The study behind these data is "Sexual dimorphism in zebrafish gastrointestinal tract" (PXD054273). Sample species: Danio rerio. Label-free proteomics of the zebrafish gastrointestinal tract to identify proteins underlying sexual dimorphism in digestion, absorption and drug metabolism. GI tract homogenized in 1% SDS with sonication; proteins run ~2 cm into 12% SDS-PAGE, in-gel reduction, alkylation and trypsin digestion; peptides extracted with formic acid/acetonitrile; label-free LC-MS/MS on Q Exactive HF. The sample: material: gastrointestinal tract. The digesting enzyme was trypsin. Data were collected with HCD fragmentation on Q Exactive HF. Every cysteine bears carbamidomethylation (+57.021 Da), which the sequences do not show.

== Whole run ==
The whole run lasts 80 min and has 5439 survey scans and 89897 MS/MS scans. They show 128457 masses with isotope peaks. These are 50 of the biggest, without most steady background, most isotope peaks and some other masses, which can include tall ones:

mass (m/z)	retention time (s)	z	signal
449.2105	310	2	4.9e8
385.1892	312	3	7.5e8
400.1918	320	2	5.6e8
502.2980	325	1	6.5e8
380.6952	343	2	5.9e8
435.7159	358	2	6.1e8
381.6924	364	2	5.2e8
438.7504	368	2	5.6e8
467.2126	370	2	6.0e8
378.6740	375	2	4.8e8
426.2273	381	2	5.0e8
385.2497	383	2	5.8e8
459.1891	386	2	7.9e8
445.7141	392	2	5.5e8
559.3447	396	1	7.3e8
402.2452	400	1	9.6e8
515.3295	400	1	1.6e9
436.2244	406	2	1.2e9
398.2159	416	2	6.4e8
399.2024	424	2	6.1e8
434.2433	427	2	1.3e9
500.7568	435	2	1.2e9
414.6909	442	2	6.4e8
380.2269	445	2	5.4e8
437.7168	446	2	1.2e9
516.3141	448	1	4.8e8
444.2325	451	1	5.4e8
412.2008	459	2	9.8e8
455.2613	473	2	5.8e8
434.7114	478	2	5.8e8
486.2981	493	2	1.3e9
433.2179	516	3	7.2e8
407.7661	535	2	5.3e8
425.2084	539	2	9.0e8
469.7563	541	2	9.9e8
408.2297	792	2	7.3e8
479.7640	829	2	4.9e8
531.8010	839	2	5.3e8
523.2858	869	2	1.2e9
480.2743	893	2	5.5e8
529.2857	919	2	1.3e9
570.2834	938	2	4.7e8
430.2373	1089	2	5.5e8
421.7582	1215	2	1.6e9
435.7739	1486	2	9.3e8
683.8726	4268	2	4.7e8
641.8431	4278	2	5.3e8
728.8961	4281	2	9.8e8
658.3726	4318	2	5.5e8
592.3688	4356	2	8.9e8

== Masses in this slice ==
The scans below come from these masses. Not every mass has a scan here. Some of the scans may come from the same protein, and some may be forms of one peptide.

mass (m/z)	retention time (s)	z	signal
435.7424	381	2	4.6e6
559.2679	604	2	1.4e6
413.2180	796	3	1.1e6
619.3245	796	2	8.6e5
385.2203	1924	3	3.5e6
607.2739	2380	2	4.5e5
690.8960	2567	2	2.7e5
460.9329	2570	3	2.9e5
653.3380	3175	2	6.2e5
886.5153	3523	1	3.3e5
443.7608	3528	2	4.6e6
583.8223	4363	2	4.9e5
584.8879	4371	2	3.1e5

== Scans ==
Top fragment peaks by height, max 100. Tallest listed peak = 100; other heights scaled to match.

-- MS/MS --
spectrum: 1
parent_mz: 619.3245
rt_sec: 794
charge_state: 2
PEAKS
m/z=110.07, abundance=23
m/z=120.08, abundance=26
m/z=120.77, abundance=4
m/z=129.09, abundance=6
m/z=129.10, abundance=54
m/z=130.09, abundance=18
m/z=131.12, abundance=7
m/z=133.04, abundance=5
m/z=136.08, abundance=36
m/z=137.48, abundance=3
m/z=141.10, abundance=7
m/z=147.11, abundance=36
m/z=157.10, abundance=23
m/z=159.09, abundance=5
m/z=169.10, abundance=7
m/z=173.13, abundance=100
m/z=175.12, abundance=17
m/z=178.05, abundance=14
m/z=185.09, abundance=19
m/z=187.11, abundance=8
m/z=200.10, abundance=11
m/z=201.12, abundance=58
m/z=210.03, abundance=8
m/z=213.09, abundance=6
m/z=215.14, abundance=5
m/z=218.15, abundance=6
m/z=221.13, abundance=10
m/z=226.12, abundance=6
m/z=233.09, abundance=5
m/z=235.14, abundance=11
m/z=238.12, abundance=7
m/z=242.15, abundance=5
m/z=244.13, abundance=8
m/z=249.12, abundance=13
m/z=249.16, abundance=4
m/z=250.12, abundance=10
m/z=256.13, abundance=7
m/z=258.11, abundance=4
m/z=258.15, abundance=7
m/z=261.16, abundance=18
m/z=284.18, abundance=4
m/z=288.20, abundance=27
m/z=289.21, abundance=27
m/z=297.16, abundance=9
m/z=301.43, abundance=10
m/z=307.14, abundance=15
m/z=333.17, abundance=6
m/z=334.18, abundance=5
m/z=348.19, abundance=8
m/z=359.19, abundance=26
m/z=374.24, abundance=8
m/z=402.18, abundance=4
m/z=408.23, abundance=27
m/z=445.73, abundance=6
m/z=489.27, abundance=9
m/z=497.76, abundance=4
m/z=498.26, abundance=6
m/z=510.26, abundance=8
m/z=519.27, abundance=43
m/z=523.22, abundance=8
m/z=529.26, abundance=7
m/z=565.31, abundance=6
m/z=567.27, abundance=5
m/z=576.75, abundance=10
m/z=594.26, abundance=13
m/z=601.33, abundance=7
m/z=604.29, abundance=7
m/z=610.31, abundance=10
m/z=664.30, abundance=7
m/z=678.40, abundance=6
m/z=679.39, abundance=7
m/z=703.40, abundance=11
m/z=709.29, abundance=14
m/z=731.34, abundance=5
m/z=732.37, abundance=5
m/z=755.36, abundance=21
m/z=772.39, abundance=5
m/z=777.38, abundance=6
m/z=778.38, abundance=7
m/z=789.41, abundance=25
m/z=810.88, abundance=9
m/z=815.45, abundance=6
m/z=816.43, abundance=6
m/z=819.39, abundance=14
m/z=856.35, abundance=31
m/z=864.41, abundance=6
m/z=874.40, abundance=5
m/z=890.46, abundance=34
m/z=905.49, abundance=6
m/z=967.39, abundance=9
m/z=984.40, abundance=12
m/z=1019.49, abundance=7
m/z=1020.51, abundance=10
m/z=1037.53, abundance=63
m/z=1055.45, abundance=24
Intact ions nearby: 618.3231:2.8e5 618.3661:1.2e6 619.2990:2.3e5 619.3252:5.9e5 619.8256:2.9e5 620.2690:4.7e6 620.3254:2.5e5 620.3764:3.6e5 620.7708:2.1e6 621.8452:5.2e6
Assignment: TVFTGKDDINK
Estimated probability: 0.99
Labelled peaks: 173.13 a2+ | 1037.53 y9+ | 201.12 b2+ | 129.10 y1-H2O+ | 519.27 y9++ | 147.11 y1+ | 890.46 y8+ | 120.08 F immonium | 789.41 y7+ | 261.16 y2+ | 130.09 y1-NH3+ | 1020.51 y9-NH3+ | 489.27 y4+ | 244.13 y2-NH3+ | 374.24 y3+ | 348.19 b3+ | 510.26 y9-H2O++ | 604.29 y5+ | 445.73 y8++ | 864.41 b8+

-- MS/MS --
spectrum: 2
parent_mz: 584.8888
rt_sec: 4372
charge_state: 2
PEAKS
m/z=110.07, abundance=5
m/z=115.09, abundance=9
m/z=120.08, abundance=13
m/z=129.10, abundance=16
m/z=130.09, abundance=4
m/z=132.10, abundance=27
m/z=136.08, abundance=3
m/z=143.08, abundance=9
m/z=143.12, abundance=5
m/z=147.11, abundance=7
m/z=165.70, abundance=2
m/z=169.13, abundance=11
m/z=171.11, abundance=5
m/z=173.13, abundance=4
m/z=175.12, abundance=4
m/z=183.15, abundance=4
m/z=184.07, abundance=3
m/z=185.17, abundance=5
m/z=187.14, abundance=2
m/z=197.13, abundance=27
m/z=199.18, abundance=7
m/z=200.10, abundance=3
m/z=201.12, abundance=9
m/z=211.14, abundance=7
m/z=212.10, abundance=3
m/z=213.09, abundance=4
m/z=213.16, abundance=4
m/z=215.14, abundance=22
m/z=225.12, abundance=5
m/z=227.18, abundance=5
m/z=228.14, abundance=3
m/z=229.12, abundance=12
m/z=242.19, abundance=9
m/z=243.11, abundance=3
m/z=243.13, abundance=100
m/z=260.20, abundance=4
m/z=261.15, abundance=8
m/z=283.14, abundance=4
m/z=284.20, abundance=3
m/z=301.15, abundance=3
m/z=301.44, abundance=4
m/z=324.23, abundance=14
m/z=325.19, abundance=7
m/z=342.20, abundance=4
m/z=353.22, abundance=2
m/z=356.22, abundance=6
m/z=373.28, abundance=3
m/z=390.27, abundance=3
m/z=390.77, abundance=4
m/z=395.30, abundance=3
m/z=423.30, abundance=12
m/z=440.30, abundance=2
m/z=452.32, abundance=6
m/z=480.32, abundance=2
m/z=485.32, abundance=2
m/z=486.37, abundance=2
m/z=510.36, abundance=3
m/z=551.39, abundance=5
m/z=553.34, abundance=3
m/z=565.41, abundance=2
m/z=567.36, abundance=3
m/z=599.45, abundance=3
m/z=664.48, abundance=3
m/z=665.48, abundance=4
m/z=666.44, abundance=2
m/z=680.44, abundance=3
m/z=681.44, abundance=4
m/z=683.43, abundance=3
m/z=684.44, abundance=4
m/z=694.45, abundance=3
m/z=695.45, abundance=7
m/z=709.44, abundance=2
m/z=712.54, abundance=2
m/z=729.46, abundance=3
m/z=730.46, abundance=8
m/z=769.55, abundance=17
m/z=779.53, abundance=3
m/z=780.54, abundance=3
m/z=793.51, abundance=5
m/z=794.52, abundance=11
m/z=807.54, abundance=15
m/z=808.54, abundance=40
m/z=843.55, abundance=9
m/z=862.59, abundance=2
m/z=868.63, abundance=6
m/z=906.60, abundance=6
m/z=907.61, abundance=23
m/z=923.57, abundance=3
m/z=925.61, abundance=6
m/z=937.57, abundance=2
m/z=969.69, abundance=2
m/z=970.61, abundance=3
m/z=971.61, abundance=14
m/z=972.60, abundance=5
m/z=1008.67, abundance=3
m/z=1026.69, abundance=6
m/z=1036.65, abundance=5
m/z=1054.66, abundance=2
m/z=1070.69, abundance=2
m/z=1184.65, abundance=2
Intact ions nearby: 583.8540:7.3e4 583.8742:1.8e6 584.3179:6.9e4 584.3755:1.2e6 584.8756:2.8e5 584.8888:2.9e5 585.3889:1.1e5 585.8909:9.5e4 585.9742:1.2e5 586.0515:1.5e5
Assignment: AAGTVGLLILLK
Estimated probability: 0.90
Labelled peaks: 769.55 y7+ | 129.10 y1-H2O+ | 115.09 a2+ | 143.08 b2+ | 242.19 y2-H2O+ | 147.11 y1+ | 1026.69 y10+ | 868.63 y8+ | 283.14 b4-H2O+ | 260.20 y2+ | 130.09 y1-NH3+ | 301.15 b4+ | 373.28 y3+ | 200.10 b3+ | 1008.67 y10-H2O+ | 599.45 y5+ | 712.54 y6+ | 969.69 y9+ | 486.37 y4+

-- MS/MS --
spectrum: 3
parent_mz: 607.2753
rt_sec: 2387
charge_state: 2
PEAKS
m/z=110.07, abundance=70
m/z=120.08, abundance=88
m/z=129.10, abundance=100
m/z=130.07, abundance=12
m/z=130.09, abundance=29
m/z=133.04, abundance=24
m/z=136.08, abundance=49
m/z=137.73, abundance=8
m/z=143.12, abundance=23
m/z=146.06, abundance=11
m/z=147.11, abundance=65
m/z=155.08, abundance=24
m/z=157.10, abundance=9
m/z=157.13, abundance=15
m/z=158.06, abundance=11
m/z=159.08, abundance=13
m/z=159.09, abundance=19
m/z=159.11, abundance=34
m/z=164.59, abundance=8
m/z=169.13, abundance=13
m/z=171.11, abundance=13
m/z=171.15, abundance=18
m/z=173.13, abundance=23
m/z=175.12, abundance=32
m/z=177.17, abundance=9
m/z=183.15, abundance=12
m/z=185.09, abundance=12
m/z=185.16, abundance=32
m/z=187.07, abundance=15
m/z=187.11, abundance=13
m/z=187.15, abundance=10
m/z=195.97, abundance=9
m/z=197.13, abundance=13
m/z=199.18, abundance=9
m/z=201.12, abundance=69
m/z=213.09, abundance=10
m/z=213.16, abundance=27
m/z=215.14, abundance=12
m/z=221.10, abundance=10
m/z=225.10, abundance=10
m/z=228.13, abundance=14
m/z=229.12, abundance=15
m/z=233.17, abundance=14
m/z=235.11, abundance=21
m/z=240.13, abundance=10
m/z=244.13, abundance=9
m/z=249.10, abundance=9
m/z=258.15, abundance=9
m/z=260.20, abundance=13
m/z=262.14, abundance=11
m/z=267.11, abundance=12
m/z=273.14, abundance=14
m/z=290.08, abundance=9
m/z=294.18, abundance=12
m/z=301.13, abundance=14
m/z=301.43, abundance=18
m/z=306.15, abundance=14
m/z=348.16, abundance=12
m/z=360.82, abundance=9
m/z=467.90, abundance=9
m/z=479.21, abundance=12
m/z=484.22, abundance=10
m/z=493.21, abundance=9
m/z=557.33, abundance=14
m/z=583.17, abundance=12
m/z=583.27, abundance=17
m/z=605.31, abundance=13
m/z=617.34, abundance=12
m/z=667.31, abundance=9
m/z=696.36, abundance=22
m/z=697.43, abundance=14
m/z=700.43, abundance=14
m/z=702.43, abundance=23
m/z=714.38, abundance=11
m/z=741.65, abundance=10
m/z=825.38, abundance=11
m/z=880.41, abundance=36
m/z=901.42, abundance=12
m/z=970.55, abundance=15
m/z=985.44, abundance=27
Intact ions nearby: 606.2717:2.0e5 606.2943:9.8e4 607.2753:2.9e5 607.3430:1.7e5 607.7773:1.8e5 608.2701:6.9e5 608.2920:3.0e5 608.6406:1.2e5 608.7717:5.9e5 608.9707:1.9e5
Assignment: DLCEITGYDK
Estimated probability: 0.99
Labelled peaks: 129.10 y1-H2O+ | 201.12 a2+ | 147.11 y1+ | 136.08 Y immonium | 130.09 y1-NH3+ | 985.44 y8+ | 133.04 C(cam) immonium | 696.36 y6+ | 583.27 y5+ | 229.12 b2+ | 262.14 y2+ | 825.38 y7+ | 484.22 y8-H2O++ | 493.21 y8++ | 244.13 y2-H2O+

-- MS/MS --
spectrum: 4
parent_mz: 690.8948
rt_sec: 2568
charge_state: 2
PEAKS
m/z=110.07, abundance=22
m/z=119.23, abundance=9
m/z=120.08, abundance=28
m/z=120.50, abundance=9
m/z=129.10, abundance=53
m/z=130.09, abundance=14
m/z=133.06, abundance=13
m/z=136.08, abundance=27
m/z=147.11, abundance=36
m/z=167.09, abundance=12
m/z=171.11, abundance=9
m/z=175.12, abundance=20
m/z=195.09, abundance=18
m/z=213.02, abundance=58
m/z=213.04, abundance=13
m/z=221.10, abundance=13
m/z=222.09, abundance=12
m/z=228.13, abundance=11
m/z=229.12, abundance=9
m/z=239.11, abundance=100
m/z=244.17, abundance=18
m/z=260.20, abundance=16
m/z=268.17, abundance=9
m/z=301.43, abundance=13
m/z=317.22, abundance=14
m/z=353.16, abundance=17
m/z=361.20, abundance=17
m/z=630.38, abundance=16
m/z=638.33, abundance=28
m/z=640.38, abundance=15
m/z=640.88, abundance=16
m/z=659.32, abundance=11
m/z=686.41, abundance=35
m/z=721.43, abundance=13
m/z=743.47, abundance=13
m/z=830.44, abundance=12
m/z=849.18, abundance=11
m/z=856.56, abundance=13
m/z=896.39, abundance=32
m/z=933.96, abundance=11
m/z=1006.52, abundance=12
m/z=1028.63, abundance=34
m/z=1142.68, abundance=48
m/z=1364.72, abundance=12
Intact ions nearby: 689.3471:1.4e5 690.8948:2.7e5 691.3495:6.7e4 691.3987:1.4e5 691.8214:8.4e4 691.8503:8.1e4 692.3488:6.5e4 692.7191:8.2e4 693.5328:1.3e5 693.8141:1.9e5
Assignment: THNATLILAEGLK
Estimated probability: 0.99
Labelled peaks: 239.11 b2+ | 129.10 y1-H2O+ | 1142.68 y11+ | 147.11 y1+ | 1028.63 y10+ | 638.33 b6+ | 110.07 H immonium | 353.16 b3+ | 640.88 y12++ isotope | 260.20 y2+ | 630.38 y6+ | 640.38 y12++ | 317.22 y3+ | 130.09 y1-NH3+ | 743.47 y7+ | 221.10 b2-H2O+ | 856.56 y8+ | 171.11 internal-GL

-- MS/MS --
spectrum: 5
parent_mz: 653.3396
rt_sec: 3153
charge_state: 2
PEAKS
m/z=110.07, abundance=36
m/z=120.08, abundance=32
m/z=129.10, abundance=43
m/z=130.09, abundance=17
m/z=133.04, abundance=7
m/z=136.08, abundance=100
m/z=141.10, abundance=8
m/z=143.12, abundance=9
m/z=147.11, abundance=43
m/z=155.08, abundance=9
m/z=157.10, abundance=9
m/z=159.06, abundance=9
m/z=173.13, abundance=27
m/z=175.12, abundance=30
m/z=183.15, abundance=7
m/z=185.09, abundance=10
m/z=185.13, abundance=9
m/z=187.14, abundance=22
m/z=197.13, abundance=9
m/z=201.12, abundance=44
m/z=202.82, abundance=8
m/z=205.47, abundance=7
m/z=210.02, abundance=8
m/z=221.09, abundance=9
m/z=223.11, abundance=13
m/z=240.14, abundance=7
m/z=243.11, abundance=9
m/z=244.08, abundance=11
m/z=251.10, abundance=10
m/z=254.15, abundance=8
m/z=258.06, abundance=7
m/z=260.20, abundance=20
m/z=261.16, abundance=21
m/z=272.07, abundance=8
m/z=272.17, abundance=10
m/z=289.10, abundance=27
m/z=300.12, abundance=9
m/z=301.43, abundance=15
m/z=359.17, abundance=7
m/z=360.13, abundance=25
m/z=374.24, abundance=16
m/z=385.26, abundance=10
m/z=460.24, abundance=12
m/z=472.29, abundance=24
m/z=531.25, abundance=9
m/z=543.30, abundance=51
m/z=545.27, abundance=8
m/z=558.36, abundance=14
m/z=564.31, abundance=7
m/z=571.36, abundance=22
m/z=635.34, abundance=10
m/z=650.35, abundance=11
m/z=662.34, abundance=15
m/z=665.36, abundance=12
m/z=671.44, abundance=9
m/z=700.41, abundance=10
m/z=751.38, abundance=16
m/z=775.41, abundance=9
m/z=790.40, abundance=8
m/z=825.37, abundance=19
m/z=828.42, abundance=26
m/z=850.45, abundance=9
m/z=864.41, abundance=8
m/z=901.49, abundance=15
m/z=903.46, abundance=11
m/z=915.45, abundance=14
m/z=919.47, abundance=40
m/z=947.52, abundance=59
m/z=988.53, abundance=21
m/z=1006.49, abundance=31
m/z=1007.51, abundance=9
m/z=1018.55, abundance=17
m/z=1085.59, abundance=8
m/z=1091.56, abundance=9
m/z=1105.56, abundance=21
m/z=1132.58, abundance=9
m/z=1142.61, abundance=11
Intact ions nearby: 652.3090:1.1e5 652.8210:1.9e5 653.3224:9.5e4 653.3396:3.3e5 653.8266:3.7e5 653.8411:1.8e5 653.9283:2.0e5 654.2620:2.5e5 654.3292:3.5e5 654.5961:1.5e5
Assignment: YGPSDDIALLNK
Estimated probability: 0.99
Labelled peaks: 136.08 Y immonium | 543.30 y10++ | 147.11 y1+ | 129.10 y1-H2O+ | 988.53 y9+ | 261.16 y2+ | 130.09 y1-NH3+ | 374.24 y3+ | 901.49 y8+ | 558.36 y5+ | 1142.61 y11+ | 300.12 internal-PSD | 221.09 b2+ | 1085.59 y10+

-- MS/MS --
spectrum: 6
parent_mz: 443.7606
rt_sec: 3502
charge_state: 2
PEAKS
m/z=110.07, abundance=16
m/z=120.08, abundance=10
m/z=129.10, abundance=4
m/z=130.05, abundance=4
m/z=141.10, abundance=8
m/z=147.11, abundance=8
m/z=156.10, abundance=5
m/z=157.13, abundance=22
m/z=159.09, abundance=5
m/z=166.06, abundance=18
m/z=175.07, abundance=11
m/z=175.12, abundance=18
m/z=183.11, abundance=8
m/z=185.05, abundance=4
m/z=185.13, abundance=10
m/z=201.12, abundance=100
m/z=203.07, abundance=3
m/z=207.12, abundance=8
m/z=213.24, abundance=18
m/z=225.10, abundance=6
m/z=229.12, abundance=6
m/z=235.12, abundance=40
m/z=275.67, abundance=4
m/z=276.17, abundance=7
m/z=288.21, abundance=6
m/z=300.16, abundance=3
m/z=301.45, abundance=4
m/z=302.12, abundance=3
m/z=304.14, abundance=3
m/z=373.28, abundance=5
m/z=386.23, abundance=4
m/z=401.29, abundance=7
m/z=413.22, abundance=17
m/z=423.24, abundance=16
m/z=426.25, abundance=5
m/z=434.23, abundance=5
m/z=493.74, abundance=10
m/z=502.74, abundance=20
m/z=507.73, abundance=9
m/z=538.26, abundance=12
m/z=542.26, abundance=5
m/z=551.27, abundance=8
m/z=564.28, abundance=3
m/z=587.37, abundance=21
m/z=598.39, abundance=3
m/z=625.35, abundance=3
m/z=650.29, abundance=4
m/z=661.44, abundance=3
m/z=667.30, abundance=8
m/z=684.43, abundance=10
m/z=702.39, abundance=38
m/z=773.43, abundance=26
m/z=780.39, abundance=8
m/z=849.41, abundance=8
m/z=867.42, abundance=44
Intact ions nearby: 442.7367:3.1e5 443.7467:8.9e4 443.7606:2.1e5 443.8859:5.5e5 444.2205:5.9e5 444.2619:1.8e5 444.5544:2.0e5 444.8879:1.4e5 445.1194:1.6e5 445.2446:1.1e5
Assignment: LADWLIR
Estimated probability: 0.99
Labelled peaks: 702.39 y5+ | 773.43 y6+ | 157.13 a2+ | 587.37 y4+ | 175.12 y1+ | 185.13 b2+ | 401.29 y3+ | 288.21 y2+ | 159.09 W immonium | 300.16 b3+
Probably mixed in: DLPHSLEDFTR, charge 3, m/z 443.89; its peaks: 229.12 b2+ | 276.17 y2+ | 423.24 y3+ | 538.26 y4+ | 667.30 y5+ | 780.39 y6+ | 867.42 y7+

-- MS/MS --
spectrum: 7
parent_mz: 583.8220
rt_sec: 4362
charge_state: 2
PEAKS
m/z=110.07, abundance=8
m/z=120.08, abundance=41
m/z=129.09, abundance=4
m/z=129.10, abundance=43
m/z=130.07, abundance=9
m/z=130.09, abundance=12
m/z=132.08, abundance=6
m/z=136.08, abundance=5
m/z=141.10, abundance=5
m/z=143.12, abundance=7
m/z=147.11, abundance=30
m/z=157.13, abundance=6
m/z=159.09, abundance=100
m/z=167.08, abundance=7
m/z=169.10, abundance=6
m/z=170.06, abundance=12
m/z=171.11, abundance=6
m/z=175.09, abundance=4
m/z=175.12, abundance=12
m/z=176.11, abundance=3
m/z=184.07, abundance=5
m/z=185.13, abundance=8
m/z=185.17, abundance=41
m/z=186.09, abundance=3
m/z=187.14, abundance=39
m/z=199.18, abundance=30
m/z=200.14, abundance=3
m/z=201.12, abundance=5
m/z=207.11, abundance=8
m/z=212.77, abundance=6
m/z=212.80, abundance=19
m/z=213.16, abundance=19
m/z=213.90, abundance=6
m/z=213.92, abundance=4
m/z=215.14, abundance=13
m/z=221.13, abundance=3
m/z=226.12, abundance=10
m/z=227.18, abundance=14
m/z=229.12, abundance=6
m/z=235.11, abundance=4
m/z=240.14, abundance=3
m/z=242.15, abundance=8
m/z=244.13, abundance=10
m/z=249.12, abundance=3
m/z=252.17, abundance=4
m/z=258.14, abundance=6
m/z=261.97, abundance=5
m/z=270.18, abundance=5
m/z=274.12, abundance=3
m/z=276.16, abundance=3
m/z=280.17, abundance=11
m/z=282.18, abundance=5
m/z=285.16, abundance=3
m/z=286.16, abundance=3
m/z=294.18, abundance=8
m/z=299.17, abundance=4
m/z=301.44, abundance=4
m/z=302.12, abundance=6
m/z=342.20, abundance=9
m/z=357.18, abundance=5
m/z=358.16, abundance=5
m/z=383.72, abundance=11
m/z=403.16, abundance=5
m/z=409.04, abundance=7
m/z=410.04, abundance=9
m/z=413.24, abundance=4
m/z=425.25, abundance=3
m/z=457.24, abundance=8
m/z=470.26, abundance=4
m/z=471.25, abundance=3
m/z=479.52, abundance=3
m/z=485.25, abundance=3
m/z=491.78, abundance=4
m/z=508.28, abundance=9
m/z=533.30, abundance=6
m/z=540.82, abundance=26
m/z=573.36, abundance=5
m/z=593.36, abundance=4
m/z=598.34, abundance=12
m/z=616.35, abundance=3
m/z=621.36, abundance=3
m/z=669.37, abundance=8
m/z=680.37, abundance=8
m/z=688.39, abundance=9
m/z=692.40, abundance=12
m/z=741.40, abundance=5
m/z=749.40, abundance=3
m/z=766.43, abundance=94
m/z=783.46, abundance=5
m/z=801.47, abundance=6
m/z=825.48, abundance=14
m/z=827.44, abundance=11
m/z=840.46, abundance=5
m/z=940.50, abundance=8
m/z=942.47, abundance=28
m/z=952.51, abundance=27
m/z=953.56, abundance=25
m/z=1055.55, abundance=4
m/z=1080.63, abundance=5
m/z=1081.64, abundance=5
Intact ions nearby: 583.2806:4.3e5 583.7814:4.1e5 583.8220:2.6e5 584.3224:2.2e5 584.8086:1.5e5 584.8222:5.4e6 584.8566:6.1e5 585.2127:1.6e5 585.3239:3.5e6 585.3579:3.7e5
Assignment: TLWPALYFR
Estimated probability: 0.99
Labelled peaks: 159.09 W immonium | 766.43 y6+ | 120.08 F immonium | 187.14 a2+ | 952.51 y7+ | 215.14 b2+ | 598.34 y4+ | 175.12 y1+ | 383.72 y6++ | 827.44 b7-H2O+ | 669.37 y5+ | 533.30 y8++ | 282.18 internal-PAL | 136.08 Y immonium | 485.25 y3+ | 749.40 y6-NH3+

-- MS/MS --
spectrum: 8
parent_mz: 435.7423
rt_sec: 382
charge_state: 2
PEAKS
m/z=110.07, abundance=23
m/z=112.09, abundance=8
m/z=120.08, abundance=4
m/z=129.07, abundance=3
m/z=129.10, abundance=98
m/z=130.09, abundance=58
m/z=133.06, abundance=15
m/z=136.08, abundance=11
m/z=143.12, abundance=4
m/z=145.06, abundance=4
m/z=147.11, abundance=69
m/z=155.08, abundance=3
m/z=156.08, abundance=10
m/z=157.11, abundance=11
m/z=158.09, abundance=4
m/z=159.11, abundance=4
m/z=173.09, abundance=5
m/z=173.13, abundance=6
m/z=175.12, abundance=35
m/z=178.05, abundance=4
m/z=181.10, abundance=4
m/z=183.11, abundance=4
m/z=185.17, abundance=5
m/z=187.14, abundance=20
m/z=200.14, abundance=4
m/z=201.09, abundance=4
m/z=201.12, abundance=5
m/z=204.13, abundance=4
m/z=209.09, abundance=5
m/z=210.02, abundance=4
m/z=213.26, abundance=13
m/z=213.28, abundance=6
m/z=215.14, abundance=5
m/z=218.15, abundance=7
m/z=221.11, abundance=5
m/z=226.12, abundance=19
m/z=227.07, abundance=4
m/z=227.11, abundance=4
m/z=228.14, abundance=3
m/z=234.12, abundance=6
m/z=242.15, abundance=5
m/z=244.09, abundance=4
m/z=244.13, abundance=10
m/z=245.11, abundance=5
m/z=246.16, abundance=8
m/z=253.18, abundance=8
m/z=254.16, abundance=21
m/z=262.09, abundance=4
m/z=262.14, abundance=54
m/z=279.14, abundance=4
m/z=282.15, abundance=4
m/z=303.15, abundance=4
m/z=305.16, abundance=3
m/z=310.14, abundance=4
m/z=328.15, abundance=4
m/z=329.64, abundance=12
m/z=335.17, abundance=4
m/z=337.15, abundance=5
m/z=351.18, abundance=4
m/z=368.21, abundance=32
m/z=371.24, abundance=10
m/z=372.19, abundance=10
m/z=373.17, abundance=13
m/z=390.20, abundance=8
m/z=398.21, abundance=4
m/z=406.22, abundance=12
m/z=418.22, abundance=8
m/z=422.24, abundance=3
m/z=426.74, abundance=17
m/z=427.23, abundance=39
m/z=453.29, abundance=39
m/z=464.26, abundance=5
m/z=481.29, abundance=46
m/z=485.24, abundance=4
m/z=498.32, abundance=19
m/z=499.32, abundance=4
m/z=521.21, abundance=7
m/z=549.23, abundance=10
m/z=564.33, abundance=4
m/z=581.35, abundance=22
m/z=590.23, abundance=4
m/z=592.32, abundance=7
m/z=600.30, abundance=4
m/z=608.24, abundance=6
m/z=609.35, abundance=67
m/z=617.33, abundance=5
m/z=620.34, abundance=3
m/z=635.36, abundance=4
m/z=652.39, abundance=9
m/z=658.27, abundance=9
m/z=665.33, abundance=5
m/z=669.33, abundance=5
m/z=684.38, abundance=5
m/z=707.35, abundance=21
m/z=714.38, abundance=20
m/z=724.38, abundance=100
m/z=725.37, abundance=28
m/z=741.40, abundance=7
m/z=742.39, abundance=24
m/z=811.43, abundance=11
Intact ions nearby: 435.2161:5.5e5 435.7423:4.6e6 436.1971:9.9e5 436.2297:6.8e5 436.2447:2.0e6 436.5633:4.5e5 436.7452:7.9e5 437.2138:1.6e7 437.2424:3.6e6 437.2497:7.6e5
Assignment: RPNIQDK
Estimated probability: 0.99
Labelled peaks: 724.38 b6+ | 129.10 y1-H2O+ | 147.11 y1+ | 609.35 b5+ | 130.09 y1-NH3+ | 262.14 y2+ | 481.29 b4+ | 453.29 a4+ | 427.23 p-NH3++ | 368.21 b3+ | 581.35 a5+ | 707.35 b6-NH3+ | 254.16 b2+ | 714.38 y6+ | 426.74 p-H2O++ | 373.17 y3-NH3+ | 244.13 y2-H2O+ | 372.19 y3-H2O+ | 112.09 R-NH3 immonium | 390.20 y3+ | 592.32 b5-NH3+ | 245.11 y2-NH3+ | 464.26 b4-NH3+ | 242.15 internal-IQ | 617.33 y5+ | 200.14 internal-NI-CO | 244.09 internal-QD | 351.18 b3-NH3+ | 600.30 y5-NH3+ | 228.14 internal-NI

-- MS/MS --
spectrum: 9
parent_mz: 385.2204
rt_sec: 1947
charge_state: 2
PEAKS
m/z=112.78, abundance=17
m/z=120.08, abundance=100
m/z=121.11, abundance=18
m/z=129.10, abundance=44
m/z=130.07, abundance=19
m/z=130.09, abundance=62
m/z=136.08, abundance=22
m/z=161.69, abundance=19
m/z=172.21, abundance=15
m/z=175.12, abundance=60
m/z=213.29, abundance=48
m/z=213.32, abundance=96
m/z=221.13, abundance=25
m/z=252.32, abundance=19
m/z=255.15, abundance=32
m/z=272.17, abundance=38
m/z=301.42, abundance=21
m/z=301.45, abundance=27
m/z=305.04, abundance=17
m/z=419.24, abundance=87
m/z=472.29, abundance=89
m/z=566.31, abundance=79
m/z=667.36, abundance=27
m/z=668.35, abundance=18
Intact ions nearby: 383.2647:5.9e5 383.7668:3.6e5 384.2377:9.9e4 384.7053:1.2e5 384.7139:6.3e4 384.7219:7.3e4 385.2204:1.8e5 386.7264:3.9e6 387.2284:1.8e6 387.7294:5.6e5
Assignment: no peptide assigned

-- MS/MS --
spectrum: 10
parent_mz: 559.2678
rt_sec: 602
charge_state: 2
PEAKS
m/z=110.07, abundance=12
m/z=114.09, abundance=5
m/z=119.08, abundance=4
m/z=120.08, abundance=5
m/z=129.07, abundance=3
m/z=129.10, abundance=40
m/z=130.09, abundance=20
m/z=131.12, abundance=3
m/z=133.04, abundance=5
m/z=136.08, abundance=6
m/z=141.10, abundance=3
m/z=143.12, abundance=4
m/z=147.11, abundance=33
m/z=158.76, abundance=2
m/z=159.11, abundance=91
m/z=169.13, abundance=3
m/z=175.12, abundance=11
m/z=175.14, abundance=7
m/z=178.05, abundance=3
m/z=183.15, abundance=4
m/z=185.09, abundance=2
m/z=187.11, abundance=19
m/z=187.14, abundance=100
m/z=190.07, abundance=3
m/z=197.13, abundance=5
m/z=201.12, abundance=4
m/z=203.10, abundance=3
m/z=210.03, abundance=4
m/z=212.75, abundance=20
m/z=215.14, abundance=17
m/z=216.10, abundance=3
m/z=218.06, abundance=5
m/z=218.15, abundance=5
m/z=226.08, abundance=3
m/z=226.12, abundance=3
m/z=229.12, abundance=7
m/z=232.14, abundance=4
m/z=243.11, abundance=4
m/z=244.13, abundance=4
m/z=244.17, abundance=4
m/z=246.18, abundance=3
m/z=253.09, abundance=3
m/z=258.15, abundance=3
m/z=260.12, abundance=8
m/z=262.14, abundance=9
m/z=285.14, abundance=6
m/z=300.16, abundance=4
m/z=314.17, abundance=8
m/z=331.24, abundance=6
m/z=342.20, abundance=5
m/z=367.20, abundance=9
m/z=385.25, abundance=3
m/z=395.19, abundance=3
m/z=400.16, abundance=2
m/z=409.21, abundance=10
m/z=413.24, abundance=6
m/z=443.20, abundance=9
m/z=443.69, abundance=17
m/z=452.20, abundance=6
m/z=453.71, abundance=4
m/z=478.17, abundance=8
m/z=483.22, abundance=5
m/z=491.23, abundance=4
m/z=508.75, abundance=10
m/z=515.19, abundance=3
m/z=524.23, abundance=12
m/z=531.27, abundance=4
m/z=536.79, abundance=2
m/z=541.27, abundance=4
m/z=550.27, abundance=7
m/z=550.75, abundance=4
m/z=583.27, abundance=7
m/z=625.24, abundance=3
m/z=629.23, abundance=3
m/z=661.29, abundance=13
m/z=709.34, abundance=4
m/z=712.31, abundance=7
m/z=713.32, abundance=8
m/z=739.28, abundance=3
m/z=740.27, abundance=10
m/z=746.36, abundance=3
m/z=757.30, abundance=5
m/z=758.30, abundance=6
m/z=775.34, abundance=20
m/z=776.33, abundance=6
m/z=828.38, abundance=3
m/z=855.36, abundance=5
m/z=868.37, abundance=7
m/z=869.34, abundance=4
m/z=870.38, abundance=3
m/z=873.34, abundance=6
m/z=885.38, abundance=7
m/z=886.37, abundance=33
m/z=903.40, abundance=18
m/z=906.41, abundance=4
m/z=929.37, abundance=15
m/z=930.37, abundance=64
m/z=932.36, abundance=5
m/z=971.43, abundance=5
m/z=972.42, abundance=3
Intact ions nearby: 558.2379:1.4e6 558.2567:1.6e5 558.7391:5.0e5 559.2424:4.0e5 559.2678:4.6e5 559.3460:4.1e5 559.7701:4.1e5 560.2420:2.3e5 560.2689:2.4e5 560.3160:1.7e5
Assignment: TLQNHDFDK
Estimated probability: 0.99
Labelled peaks: 187.14 a2+ | 129.10 y1-H2O+ | 147.11 y1+ | 886.37 y7-NH3+ | 775.34 y6+ | 130.09 y1-NH3+ | 903.40 y7+ | 215.14 b2+ | 443.69 y7-NH3++ | 661.29 y5+ | 110.07 H immonium | 524.23 y4+ | 409.21 y3+ | 508.75 y8++ | 443.20 y7-H2O++ | 262.14 y2+ | 550.27 p-H2O++ | 885.38 y7-H2O+ | 452.20 y7++ | 120.08 F immonium | 971.43 b8+ | 197.13 b2-H2O+ | 243.11 internal-QN | 550.75 p-NH3++ | 244.13 y2-H2O+ | 515.19 internal-HDFD | 253.09 internal-HD

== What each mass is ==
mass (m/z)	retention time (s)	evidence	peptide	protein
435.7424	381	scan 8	RPNIQDK	dhrs7b
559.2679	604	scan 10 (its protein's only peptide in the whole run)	TLQNHDFDK	slc12a7b (rests on one peptide)
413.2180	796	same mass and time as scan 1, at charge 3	TVFTGKDDINK	cd36
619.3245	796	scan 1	TVFTGKDDINK	cd36
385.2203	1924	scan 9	not assigned	-
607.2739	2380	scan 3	DLCEITGYDK	gldc
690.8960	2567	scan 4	THNATLILAEGLK	gldc
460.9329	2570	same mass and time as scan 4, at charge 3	THNATLILAEGLK	gldc
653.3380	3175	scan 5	YGPSDDIALLNK	cd36
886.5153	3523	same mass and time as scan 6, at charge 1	LADWLIR	cd36
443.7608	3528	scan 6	LADWLIR	cd36
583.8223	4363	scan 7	TLWPALYFR	dhrs7b
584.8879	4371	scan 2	AAGTVGLLILLK	dhrs7b

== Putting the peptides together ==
- Scans 1, 5 and 6: 3 peptides of Platelet glycoprotein 4 (cd36, Q6DHC7). These scans cover residues 153-159, 202-212 and 382-393 of its 465 residues.
- Scans 2, 7 and 8: 3 peptides of Dehydrogenase/reductase SDR family member 7B (dhrs7b, Q566S6). These scans cover residues 13-24, 32-38 and 287-295 of its 309 residues.
- Scans 3 and 4: 2 peptides of Glycine dehydrogenase (Decarboxylating), mitochondrial isoform X1 (gldc, A0AC58JHF1). These scans cover residues 418-430 and 608-617 of its 1025 residues.